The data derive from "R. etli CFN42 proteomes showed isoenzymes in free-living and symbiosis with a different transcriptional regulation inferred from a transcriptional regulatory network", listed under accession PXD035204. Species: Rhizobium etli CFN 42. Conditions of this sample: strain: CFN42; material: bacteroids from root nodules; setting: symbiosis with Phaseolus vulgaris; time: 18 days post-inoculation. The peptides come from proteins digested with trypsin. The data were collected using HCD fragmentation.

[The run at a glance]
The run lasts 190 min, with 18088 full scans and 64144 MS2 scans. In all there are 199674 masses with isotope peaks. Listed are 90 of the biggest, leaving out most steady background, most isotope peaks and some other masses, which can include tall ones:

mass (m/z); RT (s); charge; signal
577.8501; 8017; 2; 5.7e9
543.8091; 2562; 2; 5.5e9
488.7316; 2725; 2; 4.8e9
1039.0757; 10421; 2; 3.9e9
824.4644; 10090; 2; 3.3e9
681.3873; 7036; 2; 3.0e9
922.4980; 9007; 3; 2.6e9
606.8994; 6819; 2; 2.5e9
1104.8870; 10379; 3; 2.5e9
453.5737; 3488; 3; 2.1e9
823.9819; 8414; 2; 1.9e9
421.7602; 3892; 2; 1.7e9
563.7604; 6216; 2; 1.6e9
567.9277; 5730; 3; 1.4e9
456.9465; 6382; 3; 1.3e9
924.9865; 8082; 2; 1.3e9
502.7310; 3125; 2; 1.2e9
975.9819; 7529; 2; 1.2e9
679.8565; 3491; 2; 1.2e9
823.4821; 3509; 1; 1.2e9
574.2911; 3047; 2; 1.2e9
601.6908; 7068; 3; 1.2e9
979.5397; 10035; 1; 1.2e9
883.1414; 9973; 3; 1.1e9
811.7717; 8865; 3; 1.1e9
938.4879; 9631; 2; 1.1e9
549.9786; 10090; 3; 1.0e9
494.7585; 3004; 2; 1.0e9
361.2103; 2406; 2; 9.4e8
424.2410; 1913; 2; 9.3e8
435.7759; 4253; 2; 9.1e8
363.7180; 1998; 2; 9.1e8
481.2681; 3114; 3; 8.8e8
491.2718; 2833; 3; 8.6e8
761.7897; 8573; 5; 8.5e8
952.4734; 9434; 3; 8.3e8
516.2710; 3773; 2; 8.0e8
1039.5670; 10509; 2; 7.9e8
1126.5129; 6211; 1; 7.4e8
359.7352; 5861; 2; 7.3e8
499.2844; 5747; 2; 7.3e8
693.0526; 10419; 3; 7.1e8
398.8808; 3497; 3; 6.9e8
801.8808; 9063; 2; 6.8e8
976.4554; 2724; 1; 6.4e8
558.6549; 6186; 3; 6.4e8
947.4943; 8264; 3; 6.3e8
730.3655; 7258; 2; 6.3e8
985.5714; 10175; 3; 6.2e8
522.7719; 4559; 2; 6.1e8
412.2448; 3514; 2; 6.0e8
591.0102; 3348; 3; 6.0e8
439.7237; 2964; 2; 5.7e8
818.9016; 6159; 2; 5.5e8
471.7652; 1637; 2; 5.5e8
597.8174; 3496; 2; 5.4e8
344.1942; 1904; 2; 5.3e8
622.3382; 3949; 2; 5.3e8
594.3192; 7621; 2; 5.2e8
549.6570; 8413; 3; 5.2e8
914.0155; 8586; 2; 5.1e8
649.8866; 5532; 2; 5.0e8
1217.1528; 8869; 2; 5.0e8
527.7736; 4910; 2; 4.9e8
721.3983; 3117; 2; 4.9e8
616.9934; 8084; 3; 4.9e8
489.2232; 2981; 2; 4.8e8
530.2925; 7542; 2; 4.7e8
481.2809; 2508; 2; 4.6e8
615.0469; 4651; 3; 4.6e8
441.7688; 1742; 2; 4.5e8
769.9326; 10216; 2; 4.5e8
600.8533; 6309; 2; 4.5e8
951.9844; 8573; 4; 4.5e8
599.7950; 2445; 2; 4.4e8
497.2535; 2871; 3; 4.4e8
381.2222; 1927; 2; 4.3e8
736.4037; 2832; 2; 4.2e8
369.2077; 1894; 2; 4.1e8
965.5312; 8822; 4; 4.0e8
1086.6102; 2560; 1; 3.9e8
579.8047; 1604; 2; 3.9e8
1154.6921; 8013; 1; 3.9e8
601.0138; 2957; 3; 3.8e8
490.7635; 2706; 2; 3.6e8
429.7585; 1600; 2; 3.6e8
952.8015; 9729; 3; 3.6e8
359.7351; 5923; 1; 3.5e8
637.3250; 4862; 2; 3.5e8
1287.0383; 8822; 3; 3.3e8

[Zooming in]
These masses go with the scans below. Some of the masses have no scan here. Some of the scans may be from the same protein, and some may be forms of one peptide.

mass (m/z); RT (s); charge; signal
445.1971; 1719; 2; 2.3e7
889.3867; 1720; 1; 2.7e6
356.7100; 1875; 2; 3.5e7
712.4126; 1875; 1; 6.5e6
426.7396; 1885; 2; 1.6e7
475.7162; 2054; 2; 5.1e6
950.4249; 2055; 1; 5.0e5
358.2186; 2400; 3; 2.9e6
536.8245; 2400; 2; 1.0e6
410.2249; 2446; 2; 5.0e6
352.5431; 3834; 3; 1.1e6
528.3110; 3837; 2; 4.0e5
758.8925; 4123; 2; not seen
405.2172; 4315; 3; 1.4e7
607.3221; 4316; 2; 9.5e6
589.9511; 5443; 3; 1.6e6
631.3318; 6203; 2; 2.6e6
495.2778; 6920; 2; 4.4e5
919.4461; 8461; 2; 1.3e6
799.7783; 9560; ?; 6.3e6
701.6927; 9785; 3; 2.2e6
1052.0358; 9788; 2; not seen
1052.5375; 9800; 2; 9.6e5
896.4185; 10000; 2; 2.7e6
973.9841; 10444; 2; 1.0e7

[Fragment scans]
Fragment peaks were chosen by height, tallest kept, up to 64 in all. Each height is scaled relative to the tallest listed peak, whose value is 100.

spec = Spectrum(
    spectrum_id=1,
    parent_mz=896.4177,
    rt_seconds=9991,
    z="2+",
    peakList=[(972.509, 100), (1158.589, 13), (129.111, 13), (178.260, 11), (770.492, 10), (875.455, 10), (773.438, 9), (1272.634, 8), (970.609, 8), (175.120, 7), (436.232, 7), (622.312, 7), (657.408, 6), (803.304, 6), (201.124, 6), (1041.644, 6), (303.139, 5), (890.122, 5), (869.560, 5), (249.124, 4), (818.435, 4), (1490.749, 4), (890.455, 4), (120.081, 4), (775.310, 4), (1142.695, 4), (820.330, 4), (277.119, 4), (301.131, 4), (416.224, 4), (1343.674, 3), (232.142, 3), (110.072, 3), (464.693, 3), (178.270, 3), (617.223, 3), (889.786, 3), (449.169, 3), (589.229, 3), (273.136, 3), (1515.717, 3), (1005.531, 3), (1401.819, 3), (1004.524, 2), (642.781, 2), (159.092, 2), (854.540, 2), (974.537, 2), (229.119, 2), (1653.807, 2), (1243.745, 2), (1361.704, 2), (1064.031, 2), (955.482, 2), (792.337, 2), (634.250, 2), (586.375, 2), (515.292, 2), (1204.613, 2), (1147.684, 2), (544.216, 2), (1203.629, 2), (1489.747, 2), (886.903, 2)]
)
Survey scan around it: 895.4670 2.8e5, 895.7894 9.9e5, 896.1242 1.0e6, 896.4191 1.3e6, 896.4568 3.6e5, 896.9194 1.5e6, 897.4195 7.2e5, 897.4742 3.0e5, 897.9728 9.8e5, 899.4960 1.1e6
Potential peptides:
1. FEGDANWPGPVWGFGR 0.99
From: Hypothetical conserved protein (RHE_CH00127, Q2KDY4)
Fragment ions:
- 120.081: imm(F)
- 159.092: imm(W)
- 175.120: y1
- 232.142: y2
- 249.124: a2
- 273.136: internal NW-CO
- 277.119: b2
- 301.131: internal NW
- 436.232: y4
- 449.169: b4
- 617.223: b6-NH3
- 622.312: y5
- 634.250: b6
- 792.337: a7
- 803.304: b7-NH3
- 818.435: y7
- 820.330: b7
- 875.455: y8
- 955.482: y9-NH3
- 972.509: y9
- 1158.589: y10
- 1272.634: y11
- 1343.674: y12
- 1515.717: y14

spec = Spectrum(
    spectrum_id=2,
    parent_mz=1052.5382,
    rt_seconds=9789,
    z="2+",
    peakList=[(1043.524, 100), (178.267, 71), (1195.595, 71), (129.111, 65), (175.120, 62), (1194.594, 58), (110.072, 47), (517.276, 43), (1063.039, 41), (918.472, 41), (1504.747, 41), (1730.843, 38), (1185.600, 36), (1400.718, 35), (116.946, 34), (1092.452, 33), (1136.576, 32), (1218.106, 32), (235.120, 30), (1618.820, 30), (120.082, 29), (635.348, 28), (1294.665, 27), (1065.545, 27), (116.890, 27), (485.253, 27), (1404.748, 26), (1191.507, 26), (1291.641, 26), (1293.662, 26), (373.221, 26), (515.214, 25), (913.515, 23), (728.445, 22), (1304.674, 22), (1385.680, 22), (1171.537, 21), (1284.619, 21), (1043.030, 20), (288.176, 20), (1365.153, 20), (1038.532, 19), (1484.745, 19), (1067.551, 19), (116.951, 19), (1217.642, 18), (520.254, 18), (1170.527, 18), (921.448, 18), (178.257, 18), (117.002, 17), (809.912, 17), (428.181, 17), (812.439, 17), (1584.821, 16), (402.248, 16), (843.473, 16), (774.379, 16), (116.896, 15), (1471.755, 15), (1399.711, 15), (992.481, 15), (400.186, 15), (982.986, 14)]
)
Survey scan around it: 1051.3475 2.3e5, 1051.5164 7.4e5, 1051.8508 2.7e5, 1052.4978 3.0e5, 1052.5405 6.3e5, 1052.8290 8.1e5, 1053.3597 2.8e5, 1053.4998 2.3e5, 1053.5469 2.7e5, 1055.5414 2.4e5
Potential peptides:
1. RFSEVVAEFPEVVEFYR via the M+1 peak 0.99
From: Probable transcriptional regulator protein, AsnC family (RHE_CH02438, Q2K7H1)
Fragment ions:
- 120.082: imm(F)
- 175.120: y1
- 485.253: y3
- 520.254: b4
- 809.912: b14++
- 812.439: y6
- 918.472: b8
- 1038.532: y8
- 1043.030: precursor-H2O++
- 1043.524: precursor-NH3++
- 1065.545: b9
- 1185.600: y9
- 1291.641: b11
- 1385.680: y11
- 1471.755: b13-H2O
- 1484.745: y12
- 1618.820: b14

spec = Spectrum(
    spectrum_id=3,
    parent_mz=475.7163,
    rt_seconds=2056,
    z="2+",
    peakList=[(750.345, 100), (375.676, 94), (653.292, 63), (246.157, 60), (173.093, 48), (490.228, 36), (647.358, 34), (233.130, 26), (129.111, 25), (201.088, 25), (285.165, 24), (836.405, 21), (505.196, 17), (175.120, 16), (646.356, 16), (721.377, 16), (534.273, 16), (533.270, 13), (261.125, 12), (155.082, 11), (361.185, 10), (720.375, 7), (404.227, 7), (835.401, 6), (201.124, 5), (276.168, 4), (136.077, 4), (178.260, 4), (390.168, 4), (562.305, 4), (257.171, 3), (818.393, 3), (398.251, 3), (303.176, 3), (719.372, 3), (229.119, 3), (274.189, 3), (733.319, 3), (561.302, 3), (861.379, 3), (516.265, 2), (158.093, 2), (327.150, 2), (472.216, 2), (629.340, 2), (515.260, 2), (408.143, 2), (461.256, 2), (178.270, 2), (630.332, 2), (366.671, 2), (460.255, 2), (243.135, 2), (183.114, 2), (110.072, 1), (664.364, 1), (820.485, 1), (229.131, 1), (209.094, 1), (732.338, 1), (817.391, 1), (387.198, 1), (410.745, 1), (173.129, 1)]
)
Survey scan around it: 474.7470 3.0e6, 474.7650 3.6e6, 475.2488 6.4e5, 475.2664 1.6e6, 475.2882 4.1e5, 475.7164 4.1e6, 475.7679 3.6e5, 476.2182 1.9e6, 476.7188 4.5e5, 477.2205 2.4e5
Potential peptides:
1. AEPYEDAR 0.99
From: Hypothetical conserved protein (RHE_CH00127, Q2KDY4)
Fragment ions:
- 136.077: imm(Y)
- 158.093: y1-NH3
- 173.093: a2
- 175.120: y1
- 201.088: b2
- 229.131: y2-NH3
- 233.130: internal PY-CO
- 246.157: y2
- 261.125: internal PY
- 327.150: y5++
- 361.185: y3
- 366.671: y6-H2O++
- 375.676: y6++
- 390.168: internal EPY
- 408.143: internal YED
- 472.216: y4-H2O
- 490.228: y4
- 505.196: internal PYED
- 653.292: y5
- 732.338: y6-H2O
- 733.319: y6-NH3
- 750.345: y6
- 861.379: y7-H2O

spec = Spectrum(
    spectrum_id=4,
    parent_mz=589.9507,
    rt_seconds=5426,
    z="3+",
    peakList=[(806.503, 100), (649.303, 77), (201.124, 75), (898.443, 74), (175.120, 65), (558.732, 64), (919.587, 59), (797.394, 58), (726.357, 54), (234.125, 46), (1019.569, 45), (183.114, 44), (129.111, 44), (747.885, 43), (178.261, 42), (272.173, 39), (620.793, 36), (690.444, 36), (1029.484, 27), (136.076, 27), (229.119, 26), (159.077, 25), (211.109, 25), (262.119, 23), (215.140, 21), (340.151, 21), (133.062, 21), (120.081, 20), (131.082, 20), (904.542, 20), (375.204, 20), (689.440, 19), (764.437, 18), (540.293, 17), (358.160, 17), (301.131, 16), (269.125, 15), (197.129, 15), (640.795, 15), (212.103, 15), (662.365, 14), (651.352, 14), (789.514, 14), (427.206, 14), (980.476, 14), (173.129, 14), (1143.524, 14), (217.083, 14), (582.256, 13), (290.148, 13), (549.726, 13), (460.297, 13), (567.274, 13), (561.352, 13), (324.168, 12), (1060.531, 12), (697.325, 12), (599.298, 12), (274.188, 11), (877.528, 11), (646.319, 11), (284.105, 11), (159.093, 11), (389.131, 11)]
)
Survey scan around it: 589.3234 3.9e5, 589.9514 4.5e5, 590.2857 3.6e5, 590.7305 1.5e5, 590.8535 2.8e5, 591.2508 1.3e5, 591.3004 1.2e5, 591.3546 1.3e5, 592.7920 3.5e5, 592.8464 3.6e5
Potential peptides:
1. EVEIGPNMTAGELHDR 0.99
From: Methionyl-tRNA formyltransferase (fmt, Q2KD50)
Fragment ions:
- 175.120: y1
- 201.124: a2
- 211.109: b2-H2O
- 229.119: b2
- 269.125: internal GPN
- 290.148: y2
- 340.151: b3-H2O
- 358.160: b3
- 427.206: y3
- 540.293: y4
- 620.793: y11++
- 640.795: y12-NH3++
- 649.303: y12++
- 726.357: y6
- 797.394: y7
- 898.443: y8
- 1029.484: y9
- 1143.524: y10

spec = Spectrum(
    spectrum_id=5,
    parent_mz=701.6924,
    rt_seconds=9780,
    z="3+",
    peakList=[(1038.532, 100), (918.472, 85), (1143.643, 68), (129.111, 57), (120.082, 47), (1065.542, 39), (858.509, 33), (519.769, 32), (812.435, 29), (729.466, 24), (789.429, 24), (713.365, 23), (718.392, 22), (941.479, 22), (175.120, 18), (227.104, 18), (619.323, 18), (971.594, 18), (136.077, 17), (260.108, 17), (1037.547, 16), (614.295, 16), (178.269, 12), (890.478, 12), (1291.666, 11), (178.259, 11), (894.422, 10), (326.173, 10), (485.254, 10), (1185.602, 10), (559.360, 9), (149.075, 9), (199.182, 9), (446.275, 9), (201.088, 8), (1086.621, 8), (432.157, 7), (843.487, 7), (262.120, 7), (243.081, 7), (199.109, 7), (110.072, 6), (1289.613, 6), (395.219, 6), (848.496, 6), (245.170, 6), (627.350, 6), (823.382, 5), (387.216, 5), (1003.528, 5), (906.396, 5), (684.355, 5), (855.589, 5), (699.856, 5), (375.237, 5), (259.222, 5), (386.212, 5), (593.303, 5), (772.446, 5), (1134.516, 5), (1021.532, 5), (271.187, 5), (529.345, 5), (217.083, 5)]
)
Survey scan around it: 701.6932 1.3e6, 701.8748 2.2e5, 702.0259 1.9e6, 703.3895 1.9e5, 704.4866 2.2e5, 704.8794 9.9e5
Potential peptides:
1. RFSEVVAEFPEVVEFYR 0.99
From: Probable transcriptional regulator protein, AsnC family (RHE_CH02438, Q2K7H1)
Fragment ions:
- 120.082: imm(F)
- 136.077: imm(Y)
- 175.120: y1
- 199.109: internal PE-CO
- 201.088: internal AE
- 217.083: internal SE
- 227.104: internal PE
- 326.173: internal PEV
- 386.212: b7-H2O++
- 395.219: b7++
- 485.254: y3
- 519.769: y8++
- 593.303: y9++
- 614.295: y4
- 619.323: b5
- 713.365: y5
- 718.392: b6
- 789.429: b7
- 812.435: y6
- 890.478: a8
- 918.472: b8
- 941.479: y7
- 1037.547: a9
- 1038.532: y8
- 1065.542: b9
- 1185.602: y9
Likely co-fragmented peptide: MQGDIEGLLASIR, charge 2, m/z 701.87; its peaks: b2 260.108, y3 375.237, b4 432.157, y4 446.275, y5 559.360, y7 729.466, y8 858.509, y9 971.594, y10 1086.621, y11 1143.643

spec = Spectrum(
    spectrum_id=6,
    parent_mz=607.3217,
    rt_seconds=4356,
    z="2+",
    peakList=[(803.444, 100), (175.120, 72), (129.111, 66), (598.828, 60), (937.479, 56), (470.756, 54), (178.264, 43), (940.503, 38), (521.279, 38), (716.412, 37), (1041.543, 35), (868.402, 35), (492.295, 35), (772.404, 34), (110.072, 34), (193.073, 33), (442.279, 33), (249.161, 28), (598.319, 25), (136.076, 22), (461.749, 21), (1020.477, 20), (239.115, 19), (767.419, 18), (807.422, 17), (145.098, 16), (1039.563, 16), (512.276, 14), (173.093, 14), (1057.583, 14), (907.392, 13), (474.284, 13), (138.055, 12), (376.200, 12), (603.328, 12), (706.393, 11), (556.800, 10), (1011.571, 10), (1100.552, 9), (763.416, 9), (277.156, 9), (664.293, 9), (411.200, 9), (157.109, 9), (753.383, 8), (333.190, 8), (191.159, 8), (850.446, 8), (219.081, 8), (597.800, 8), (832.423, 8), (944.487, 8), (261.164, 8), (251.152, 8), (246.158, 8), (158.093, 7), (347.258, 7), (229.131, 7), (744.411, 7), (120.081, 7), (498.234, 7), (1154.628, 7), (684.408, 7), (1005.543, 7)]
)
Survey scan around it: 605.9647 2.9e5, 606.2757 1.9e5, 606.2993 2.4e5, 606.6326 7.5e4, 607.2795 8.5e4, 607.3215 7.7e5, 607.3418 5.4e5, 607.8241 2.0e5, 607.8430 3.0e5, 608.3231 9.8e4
Potential peptides:
1. TATHSIEWLR 0.99
From: Probable transcriptional regulator protein, AsnC family (RHE_CH02438, Q2K7H1)
Fragment ions:
- 110.072: imm(H)
- 145.098: a2
- 157.109: y1-H2O
- 158.093: y1-NH3
- 173.093: b2
- 175.120: y1
- 239.115: internal TH
- 411.200: b4
- 461.749: y7-H2O++
- 470.756: y7++
- 474.284: y3
- 498.234: b5
- 512.276: y8-H2O++
- 521.279: y8++
- 556.800: y9++
- 598.319: precursor-H2O++
- 603.328: y4
- 716.412: y5
- 803.444: y6
- 940.503: y7
- 1041.543: y8
Likely co-fragmented peptide: RIMELEPAVR, charge 2, m/z 607.34; its peaks: y4 442.279, y6 684.408, b6 772.404, y8 944.487, b9 1039.563, y9 1057.583

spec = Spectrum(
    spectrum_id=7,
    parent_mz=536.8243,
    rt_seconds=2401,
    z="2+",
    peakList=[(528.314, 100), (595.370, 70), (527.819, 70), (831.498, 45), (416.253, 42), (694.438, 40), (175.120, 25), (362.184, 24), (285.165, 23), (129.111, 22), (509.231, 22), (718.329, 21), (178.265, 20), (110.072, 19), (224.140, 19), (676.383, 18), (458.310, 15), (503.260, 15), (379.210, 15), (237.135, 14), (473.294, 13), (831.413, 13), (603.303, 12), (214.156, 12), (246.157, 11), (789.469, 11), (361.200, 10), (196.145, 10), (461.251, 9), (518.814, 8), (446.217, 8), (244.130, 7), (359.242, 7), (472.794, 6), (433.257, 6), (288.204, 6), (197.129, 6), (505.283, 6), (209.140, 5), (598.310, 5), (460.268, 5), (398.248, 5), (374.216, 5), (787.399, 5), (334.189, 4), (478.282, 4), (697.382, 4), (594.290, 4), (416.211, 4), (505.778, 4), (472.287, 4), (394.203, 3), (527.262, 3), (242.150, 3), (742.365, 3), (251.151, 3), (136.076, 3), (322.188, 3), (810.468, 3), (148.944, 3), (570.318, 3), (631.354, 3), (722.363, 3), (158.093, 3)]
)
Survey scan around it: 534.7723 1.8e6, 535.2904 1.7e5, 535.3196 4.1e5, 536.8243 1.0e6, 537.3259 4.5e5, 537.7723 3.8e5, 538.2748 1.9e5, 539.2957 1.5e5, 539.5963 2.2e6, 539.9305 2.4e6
Potential peptides:
1. QLHVHVIAR 0.99
From: Hypothetical conserved protein (RHE_CH00127, Q2KDY4)
Fragment ions:
- 110.072: imm(H)
- 158.093: y1-NH3
- 175.120: y1
- 209.140: internal HV-CO
- 214.156: a2
- 224.140: b2-H2O
- 237.135: internal HV
- 242.150: b2
- 246.157: y2
- 251.151: internal LH
- 359.242: y3
- 361.200: b3-H2O
- 362.184: b3-NH3
- 379.210: b3
- 416.253: y7++
- 458.310: y4
- 460.268: b4-H2O
- 461.251: b4-NH3
- 472.794: y8++
- 478.282: b4
- 527.819: precursor-H2O++
- 528.314: precursor-NH3++
- 595.370: y5
- 598.310: b5-NH3
- 694.438: y6
- 697.382: b6-NH3
- 810.468: b7-NH3
- 831.498: y7

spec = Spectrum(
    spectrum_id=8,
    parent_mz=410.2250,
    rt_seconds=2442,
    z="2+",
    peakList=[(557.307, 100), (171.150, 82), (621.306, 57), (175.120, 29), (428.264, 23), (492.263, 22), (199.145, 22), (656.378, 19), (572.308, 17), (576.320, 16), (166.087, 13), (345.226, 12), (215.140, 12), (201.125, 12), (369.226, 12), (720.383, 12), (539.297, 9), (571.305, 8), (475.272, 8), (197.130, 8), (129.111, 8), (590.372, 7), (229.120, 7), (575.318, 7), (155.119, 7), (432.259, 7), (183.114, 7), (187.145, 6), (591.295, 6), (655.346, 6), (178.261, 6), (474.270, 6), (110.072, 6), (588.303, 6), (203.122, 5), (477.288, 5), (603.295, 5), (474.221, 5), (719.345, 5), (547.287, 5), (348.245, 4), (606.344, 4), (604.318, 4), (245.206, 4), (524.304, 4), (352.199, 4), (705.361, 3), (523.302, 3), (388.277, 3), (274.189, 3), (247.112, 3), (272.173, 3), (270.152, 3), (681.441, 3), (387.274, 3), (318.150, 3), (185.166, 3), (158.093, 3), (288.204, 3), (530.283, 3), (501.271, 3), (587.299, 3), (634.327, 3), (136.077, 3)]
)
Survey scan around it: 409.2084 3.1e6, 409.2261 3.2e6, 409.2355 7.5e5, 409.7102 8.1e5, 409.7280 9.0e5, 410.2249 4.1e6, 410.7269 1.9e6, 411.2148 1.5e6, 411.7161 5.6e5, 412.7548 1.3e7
Potential peptides:
1. VVEGLM[+15.9949]R 0.99
From: Cobalamin synthesis protein, P47K family (RHE_CH03625, Q2K456)
Fragment ions:
- 158.093: y1-NH3
- 171.150: a2
- 175.120: y1
- 199.145: b2
- 318.150: internal GLM[+15.9949]
- 428.264: y4-CH4SO
- 492.263: y4
- 557.307: y5-CH4SO
- 603.295: y5-H2O
- 621.306: y5
- 656.378: y6-CH4SO

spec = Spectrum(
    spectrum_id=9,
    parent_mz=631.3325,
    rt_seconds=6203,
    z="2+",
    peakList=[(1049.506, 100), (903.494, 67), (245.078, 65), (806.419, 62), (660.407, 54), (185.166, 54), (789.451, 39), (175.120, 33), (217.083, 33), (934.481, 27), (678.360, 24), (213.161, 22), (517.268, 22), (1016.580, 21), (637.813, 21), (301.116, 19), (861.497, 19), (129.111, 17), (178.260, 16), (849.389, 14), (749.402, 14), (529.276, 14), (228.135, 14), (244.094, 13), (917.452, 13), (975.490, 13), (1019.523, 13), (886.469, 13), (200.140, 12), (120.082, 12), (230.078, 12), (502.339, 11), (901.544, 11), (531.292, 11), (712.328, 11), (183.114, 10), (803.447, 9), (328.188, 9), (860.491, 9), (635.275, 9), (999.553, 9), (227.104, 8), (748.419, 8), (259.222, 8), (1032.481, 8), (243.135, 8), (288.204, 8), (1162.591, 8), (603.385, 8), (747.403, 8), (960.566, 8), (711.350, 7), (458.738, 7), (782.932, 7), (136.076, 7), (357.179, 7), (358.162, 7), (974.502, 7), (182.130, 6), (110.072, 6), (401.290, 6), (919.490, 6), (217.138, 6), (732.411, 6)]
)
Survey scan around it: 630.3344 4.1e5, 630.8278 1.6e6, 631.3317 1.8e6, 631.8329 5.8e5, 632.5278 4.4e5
Potential peptides:
1. VLDQGAFNLER 0.99
From: Cobalamin synthesis protein, P47K family (RHE_CH03625, Q2K456)
Fragment ions:
- 120.082: imm(F)
- 175.120: y1
- 185.166: a2
- 213.161: b2
- 301.116: internal DQG
- 328.188: b3
- 357.179: internal LDQ
- 458.738: y8-H2O++
- 531.292: y4
- 678.360: y5
- 749.402: y6
- 806.419: y7
- 917.452: y8-NH3
- 934.481: y8
- 1032.481: y9-NH3
- 1049.506: y9
- 1162.591: y10
Likely co-fragmented peptide: DELNEGTTLLR, charge 2, m/z 630.83; its peaks: b2 245.078, y2 288.204, b3 358.162, y3 401.290, y4 502.339, y5 603.385, y6 660.407, y7 789.451, y8 903.494, y9 1016.580

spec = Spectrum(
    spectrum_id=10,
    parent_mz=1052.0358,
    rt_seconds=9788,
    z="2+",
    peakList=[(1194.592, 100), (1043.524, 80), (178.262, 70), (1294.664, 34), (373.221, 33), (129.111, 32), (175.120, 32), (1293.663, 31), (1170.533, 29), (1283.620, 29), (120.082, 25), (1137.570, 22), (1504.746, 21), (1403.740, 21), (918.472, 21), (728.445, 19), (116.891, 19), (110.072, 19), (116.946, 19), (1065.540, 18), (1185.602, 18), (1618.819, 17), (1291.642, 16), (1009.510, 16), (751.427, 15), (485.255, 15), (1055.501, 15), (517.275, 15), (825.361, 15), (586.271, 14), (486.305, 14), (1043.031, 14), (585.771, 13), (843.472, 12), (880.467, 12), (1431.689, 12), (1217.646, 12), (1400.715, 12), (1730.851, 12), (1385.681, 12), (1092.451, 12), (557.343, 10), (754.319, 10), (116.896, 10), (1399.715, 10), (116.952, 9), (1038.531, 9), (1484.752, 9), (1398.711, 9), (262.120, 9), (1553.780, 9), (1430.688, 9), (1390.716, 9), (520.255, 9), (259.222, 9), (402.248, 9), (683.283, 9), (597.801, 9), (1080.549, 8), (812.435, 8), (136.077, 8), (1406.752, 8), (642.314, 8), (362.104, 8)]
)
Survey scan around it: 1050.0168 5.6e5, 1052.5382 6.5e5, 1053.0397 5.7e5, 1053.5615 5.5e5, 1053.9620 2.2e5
The same neutral mass as scan 5, in a different charge state and at about the same time. The peaks in common include scan 5's b8, b9, y1, y3, y6, y8 and y9.
Potential peptides:
1. RFSEVVAEFPEVVEFYR 0.99
From: Probable transcriptional regulator protein, AsnC family (RHE_CH02438, Q2K7H1)
Fragment ions:
- 120.082: imm(F)
- 136.077: imm(Y)
- 175.120: y1
- 485.255: y3
- 520.255: b4
- 812.435: y6
- 918.472: b8
- 1038.531: y8
- 1043.031: precursor-H2O++
- 1043.524: precursor-NH3++
- 1065.540: b9
- 1185.602: y9
- 1291.642: b11
- 1385.681: y11
- 1390.716: b12
- 1484.752: y12
- 1618.819: b14

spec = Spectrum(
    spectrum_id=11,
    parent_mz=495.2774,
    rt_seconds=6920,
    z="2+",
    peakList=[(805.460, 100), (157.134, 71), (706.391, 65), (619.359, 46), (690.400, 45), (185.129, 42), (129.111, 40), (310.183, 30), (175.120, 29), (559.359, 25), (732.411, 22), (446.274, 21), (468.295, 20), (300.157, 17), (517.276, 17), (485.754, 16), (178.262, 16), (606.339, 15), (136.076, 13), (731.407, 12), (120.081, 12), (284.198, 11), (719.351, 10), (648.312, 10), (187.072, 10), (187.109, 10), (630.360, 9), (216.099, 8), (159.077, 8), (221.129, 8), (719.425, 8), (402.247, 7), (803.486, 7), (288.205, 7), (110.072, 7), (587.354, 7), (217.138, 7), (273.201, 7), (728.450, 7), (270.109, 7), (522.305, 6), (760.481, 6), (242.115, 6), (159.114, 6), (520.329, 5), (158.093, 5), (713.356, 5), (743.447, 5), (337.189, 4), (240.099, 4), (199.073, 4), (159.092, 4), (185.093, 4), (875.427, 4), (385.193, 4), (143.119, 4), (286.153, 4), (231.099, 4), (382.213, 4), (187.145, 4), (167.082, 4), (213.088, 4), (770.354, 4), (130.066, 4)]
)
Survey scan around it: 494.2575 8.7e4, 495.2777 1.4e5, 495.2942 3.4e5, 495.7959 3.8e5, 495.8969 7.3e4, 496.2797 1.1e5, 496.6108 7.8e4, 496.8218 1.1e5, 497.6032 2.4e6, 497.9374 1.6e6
Potential peptides:
1. DAIMLGTLR 0.99
From: Adenylate cyclase protein (RHE_CH02180, Q2K874)
Fragment ions:
- 158.093: y1-NH3
- 159.077: a2
- 175.120: y1
- 187.072: b2
- 288.205: y2
- 300.157: b3
- 337.189: y6-NH3++
- 402.247: y7++
- 446.274: y4
- 559.359: y5
- 690.400: y6
- 803.486: y7
Likely co-fragmented peptide: AIVSPFSIR, charge 2, m/z 495.29; its peaks: b2 185.129, b3 284.198, y4 522.305, y5 619.359, y6 706.391, y7 805.460

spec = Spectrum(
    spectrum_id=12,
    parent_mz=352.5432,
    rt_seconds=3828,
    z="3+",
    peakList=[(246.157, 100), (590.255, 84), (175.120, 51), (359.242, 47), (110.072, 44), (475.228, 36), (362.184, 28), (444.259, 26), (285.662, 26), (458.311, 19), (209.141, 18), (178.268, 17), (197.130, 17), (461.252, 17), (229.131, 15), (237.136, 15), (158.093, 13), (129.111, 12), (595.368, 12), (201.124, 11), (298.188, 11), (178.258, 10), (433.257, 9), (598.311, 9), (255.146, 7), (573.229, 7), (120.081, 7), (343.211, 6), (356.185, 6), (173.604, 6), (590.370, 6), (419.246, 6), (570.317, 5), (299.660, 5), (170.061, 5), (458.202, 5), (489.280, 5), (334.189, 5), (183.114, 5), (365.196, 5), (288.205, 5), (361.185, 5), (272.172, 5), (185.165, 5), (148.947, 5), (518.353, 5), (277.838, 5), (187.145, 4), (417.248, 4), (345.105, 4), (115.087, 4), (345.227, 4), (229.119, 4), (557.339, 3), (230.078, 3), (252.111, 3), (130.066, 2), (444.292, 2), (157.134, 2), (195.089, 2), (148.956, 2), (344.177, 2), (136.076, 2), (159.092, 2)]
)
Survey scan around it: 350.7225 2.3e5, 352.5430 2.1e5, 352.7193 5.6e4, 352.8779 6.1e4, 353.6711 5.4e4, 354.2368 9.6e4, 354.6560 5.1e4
Against scan 7, the neutral mass is about 17.03 Da lighter. Shared peaks include scan 7's y1, y2, y3, y4 and y5. Moved by the same mass: scan 7's b3 to 362.184, b4 to 461.252.
Potential peptides:
1. [-17.0265]-QLHVHVIAR 0.99
From: Hypothetical conserved protein (RHE_CH00127, Q2KDY4)
Fragment ions:
- 110.072: imm(H)
- 158.093: y1-NH3
- 175.120: y1
- 197.130: a2
- 209.141: internal HV-CO
- 229.131: y2-NH3
- 237.136: internal HV
- 246.157: y2
- 277.838: y7+++
- 298.188: y5++
- 299.660: b5++
- 334.189: a3
- 344.177: b3-H2O
- 359.242: y3
- 362.184: b3
- 433.257: a4
- 458.311: y4
- 461.252: b4
- 570.317: a5
- 595.368: y5
- 598.311: b5

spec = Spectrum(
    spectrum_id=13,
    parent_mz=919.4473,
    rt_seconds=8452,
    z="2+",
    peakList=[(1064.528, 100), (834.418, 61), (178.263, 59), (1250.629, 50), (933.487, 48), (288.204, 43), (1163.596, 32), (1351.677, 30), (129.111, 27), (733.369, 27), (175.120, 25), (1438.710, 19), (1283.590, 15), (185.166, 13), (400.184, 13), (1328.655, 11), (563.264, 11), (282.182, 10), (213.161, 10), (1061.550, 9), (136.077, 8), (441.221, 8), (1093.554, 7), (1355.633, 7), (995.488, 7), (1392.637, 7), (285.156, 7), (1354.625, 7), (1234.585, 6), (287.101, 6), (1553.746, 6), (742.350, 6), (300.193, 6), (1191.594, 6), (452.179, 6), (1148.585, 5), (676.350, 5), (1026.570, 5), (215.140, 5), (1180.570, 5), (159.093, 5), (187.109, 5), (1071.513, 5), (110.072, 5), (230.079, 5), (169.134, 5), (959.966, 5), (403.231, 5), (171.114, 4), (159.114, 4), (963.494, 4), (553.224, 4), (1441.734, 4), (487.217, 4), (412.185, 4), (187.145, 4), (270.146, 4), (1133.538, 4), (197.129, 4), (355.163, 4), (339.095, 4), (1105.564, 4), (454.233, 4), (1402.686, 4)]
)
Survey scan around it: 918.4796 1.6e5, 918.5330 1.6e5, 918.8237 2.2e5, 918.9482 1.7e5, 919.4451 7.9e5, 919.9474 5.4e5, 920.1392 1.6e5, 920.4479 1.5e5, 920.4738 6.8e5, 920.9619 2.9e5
Potential peptides:
1. LGNDSTSVMVTGLC[+57.0215]DLR 0.99
From: Hypothetical conserved protein (RHE_CH00127, Q2KDY4)
Fragment ions:
- 159.114: internal SV-CO
- 171.114: b2
- 175.120: y1
- 187.109: internal SV
- 230.079: internal ND
- 285.156: b3
- 287.101: internal GND
- 288.204: y2
- 400.184: b4
- 403.231: y3
- 487.217: b5
- 563.264: y4
- 676.350: y5
- 733.369: y6
- 834.418: y7
- 933.487: y8
- 1064.528: y9
- 1163.596: y10
- 1250.629: y11
- 1351.677: y12
- 1438.710: y13
- 1553.746: y14

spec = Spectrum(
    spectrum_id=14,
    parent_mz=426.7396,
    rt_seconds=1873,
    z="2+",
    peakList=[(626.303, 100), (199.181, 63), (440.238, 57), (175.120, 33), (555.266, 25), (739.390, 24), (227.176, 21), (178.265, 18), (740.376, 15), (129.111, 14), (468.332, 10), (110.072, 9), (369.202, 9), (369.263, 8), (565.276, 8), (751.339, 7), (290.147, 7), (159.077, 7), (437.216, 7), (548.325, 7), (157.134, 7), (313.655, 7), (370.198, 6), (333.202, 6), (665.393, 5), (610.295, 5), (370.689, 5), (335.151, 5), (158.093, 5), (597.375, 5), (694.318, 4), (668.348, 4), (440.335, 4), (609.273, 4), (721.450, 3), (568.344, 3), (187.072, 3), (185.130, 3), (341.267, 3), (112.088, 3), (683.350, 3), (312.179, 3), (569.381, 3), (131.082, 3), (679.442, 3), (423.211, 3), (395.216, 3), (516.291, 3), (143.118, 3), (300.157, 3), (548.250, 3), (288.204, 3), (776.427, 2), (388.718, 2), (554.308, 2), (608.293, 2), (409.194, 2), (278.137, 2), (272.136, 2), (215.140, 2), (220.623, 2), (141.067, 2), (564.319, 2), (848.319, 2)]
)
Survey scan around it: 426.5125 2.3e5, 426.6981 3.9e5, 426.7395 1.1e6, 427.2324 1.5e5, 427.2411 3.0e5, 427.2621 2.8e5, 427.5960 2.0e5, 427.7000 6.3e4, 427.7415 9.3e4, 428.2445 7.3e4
Potential peptides:
1. LLADAGHR 0.99
From: Methionyl-tRNA formyltransferase (fmt, Q2KD50)
Fragment ions:
- 110.072: imm(H)
- 112.088: imm(R-NH3)
- 157.134: internal LA-CO
- 158.093: y1-NH3
- 175.120: y1
- 185.130: internal LA
- 187.072: internal AD
- 199.181: a2
- 220.623: y4++
- 227.176: b2
- 278.137: y5++
- 300.157: internal LAD
- 312.179: y2
- 313.655: y6++
- 369.202: y3
- 370.198: y7++
- 423.211: y4-NH3
- 440.238: y4
- 555.266: y5
- 608.293: y6-H2O
- 609.273: y6-NH3
- 626.303: y6
- 739.390: y7
Likely co-fragmented peptide: TGEQFDR, charge 2, m/z 426.70; its peaks: b2 159.077, y2 290.147, y3 437.216, y4 565.276, y5 694.318, y6 751.339

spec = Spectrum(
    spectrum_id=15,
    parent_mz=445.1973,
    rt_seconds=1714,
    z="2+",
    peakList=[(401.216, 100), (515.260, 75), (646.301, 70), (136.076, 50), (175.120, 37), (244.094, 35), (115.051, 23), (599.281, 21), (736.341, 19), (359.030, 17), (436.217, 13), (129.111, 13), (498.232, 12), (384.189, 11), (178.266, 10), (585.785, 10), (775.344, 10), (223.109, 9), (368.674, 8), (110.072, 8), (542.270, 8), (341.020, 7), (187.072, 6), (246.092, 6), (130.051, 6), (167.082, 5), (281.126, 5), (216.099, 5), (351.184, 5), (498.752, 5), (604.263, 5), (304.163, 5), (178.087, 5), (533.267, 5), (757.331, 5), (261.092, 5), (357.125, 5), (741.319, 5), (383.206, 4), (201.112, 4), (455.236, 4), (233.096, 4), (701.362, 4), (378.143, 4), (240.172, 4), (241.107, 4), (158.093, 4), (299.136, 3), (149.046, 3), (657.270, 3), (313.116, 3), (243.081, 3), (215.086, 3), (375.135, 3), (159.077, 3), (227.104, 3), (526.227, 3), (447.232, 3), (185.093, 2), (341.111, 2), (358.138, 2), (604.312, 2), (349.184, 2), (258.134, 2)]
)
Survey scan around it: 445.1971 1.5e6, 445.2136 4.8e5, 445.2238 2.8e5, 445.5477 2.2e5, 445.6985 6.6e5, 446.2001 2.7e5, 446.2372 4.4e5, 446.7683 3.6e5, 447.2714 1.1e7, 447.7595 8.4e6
Potential peptides:
1. GGEMNPER 0.99
From: Cobalamin synthesis protein, P47K family (RHE_CH03625, Q2K456)
Fragment ions:
- 115.051: b2
- 158.093: y1-NH3
- 159.077: internal GE-CO
- 175.120: y1
- 187.072: internal GE
- 216.099: a3
- 227.104: internal PE
- 233.096: internal EM-CO
- 243.081: internal EM-H2O
- 244.094: b3
- 246.092: internal MN
- 258.134: y4++
- 261.092: internal EM
- 304.163: y2
- 357.125: b4-H2O
- 375.135: b4
- 383.206: y3-H2O
- 384.189: y3-NH3
- 401.216: y3
- 498.232: y4-NH3
- 515.260: y4
- 646.301: y5
- 757.331: y6-H2O
- 775.344: y6

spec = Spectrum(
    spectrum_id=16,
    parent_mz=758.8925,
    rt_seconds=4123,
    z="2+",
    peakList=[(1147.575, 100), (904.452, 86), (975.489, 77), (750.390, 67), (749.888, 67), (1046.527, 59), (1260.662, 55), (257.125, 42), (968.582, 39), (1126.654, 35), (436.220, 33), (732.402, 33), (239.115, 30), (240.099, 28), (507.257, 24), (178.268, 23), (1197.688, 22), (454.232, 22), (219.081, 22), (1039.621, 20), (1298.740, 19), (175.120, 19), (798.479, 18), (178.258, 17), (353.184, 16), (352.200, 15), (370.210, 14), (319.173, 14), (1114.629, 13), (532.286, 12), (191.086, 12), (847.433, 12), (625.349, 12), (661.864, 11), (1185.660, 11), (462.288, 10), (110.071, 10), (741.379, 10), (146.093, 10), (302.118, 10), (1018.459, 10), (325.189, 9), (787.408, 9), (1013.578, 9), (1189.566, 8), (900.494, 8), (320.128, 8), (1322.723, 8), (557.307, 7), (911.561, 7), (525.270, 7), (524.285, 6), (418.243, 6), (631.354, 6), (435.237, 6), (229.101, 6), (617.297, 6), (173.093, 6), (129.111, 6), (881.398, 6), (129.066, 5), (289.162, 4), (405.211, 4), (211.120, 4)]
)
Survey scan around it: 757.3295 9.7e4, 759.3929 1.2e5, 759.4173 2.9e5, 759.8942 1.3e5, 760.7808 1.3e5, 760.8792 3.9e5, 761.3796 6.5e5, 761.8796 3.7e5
Potential peptides:
1. QQITAAGDTVNVGSR 0.99
From: Adenylate cyclase protein (RHE_CH02180, Q2K874)
Fragment ions:
- 129.066: internal AG
- 173.093: internal TA
- 175.120: y1
- 239.115: b2-H2O
- 240.099: b2-NH3
- 257.125: b2
- 319.173: y3
- 352.200: b3-H2O
- 353.184: b3-NH3
- 370.210: b3
- 418.243: y4
- 454.232: b4-NH3
- 524.285: b5-H2O
- 525.270: b5-NH3
- 532.286: y5
- 631.354: y6
- 732.402: y7
- 749.888: precursor-H2O++
- 750.390: precursor-H2O++ M+1
- 847.433: y8
- 904.452: y9
- 975.489: y10
- 1046.527: y11
- 1147.575: y12
- 1260.662: y13

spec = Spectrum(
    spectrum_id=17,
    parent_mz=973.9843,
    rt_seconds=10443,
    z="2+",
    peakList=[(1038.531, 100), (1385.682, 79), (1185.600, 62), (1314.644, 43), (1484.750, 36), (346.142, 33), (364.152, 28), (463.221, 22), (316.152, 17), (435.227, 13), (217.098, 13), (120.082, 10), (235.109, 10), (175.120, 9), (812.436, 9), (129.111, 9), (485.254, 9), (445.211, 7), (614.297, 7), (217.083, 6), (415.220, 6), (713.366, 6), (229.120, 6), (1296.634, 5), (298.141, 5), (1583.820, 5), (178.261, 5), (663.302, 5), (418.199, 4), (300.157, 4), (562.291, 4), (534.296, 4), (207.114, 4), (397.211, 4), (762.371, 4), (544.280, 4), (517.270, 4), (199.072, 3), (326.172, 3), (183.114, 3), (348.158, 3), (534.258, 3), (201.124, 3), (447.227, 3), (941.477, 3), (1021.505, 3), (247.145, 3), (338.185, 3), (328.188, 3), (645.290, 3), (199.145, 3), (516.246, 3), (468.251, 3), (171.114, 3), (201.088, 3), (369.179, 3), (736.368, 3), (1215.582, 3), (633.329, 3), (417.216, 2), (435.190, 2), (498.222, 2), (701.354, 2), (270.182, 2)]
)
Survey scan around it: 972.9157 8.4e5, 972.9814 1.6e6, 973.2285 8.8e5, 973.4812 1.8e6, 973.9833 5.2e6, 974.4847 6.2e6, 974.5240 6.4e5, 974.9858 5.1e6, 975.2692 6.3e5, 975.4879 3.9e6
Compared with scan 5, the neutral mass is about 156.10 Da lighter. Recurring here: scan 5's y1, y3, y4, y5, y6, y7, y8 and y9. Shifted by that mass: scan 5's b5 to 463.221 (b4 here), b6 to 562.291 (b5 here), b7 to 633.329 (b6 here), b8 to 762.371 (b7 here).
Potential peptides:
1. FSEVVAEFPEVVEFYR 0.99
From: Probable transcriptional regulator protein, AsnC family (RHE_CH02438, Q2K7H1)
Fragment ions:
- 120.082: imm(F)
- 171.114: internal VA
- 175.120: y1
- 199.072: internal SE-H2O
- 199.145: internal VV
- 201.088: internal AE
- 201.124: internal EV-CO
- 207.114: a2
- 217.083: internal SE
- 217.098: b2-H2O
- 229.120: internal EV
- 235.109: b2
- 270.182: internal VVA
- 298.141: internal SEV-H2O
- 300.157: internal VAE
- 316.152: internal SEV
- 326.172: internal PEV
- 328.188: internal EVV
- 338.185: y2
- 346.142: b3-H2O
- 348.158: internal AEF
- 364.152: b3
- 415.220: internal SEVV
- 435.227: a4
- 445.211: b4-H2O
- 447.227: internal VAEF
- 463.221: b4
- 485.254: y3
- 534.296: a5
- 544.280: b5-H2O
- 562.291: b5
- 614.297: y4
- 633.329: b6
- 701.354: internal PEVVEF
- 713.366: y5
- 762.371: b7
- 812.436: y6
- 941.477: y7
- 1021.505: y8-NH3
- 1038.531: y8
- 1185.600: y9
- 1296.634: y10-H2O
- 1314.644: y10
- 1385.682: y11
- 1484.750: y12
- 1583.820: y13

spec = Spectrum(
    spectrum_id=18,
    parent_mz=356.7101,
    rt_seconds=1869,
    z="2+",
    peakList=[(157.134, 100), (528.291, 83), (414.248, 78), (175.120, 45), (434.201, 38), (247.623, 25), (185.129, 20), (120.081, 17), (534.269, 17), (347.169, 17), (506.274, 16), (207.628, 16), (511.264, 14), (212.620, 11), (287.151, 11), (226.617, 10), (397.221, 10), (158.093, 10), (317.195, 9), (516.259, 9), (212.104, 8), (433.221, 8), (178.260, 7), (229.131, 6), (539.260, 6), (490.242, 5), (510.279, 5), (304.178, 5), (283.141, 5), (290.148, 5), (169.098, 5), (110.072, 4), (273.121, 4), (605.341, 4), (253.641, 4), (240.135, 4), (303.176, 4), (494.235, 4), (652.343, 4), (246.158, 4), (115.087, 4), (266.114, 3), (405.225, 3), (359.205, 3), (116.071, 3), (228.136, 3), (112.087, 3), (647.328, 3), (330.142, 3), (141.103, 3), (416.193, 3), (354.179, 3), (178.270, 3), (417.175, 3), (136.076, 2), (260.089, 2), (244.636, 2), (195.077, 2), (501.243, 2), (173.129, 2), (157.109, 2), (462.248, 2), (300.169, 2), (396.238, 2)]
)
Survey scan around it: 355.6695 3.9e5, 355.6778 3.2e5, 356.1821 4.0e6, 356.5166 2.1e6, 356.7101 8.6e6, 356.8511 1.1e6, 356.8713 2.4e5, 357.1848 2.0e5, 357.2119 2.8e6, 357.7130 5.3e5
Potential peptides:
1. AINPAAR 0.99
From: Cobalamin synthesis protein, P47K family (RHE_CH03625, Q2K456)
Fragment ions:
- 112.087: imm(R-NH3)
- 141.103: internal PA-CO
- 157.109: y1-H2O
- 157.134: a2
- 158.093: y1-NH3
- 169.098: internal PA
- 175.120: y1
- 185.129: b2
- 207.628: y4++
- 212.104: internal NP
- 228.136: internal IN
- 229.131: y2-NH3
- 240.135: internal PAA
- 246.158: y2
- 283.141: internal NPA
- 300.169: y3-NH3
- 317.195: y3
- 354.179: internal NPAA
- 396.238: y4-H2O
- 397.221: y4-NH3
- 414.248: y4
- 511.264: y5-NH3
- 528.291: y5

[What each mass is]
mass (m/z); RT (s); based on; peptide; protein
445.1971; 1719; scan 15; GGEMNPER; Cobalamin synthesis protein, P47K family (Q2K456)
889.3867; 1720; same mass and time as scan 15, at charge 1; GGEMNPER; Cobalamin synthesis protein, P47K family (Q2K456)
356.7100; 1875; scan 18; AINPAAR; Cobalamin synthesis protein, P47K family (Q2K456)
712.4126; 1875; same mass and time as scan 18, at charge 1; AINPAAR; Cobalamin synthesis protein, P47K family (Q2K456)
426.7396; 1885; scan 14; LLADAGHR; fmt
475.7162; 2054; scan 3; AEPYEDAR; Hypothetical conserved protein (Q2KDY4)
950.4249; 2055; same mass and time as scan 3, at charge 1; AEPYEDAR; Hypothetical conserved protein (Q2KDY4)
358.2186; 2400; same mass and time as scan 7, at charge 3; QLHVHVIAR; Hypothetical conserved protein (Q2KDY4)
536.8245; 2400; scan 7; QLHVHVIAR; Hypothetical conserved protein (Q2KDY4)
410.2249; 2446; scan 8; VVEGLM[+15.9949]R; Cobalamin synthesis protein, P47K family (Q2K456)
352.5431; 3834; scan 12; [-17.0265]-QLHVHVIAR; Hypothetical conserved protein (Q2KDY4)
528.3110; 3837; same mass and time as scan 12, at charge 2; [-17.0265]-QLHVHVIAR; Hypothetical conserved protein (Q2KDY4)
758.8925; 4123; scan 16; QQITAAGDTVNVGSR; Adenylate cyclase protein (Q2K874)
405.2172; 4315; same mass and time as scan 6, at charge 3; TATHSIEWLR; Probable transcriptional regulator protein, AsnC family (Q2K7H1)
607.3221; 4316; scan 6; TATHSIEWLR; Probable transcriptional regulator protein, AsnC family (Q2K7H1)
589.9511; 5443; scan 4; EVEIGPNMTAGELHDR; fmt
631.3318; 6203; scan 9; VLDQGAFNLER; Cobalamin synthesis protein, P47K family (Q2K456)
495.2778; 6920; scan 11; DAIMLGTLR; Adenylate cyclase protein (Q2K874)
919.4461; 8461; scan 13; LGNDSTSVMVTGLC[+57.0215]DLR; Hypothetical conserved protein (Q2KDY4)
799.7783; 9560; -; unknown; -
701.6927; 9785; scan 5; RFSEVVAEFPEVVEFYR; Probable transcriptional regulator protein, AsnC family (Q2K7H1)
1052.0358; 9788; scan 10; RFSEVVAEFPEVVEFYR; Probable transcriptional regulator protein, AsnC family (Q2K7H1)
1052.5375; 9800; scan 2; RFSEVVAEFPEVVEFYR via the M+1 peak; Probable transcriptional regulator protein, AsnC family (Q2K7H1)
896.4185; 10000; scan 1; FEGDANWPGPVWGFGR; Hypothetical conserved protein (Q2KDY4)
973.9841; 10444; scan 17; FSEVVAEFPEVVEFYR; Probable transcriptional regulator protein, AsnC family (Q2K7H1)

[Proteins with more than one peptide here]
- Scans 1, 3, 7, 12 and 13: 4 peptides of Hypothetical conserved protein (RHE_CH00127, Q2KDY4). These scans cover residues 10-26 and 90-122 of its 136 residues.
- Scans 2, 5, 6, 10 and 17: 3 peptides of Probable transcriptional regulator protein, AsnC family (RHE_CH02438, Q2K7H1). These scans cover residues 71-97 of its 162 residues.
- Scans 4 and 14: 2 peptides of Methionyl-tRNA formyltransferase (fmt, Q2KD50). These scans cover residues 20-27 and 155-170 of its 311 residues.
- Scans 8, 9, 15 and 18: 4 peptides of Cobalamin synthesis protein, P47K family (RHE_CH03625, Q2K456). These scans cover residues 83-89, 180-186, 200-210 and 276-283 of its 365 residues.
- Scans 11 and 16: 2 peptides of Adenylate cyclase protein (RHE_CH02180, Q2K874). These scans cover residues 214-222 and 545-559 of its 618 residues.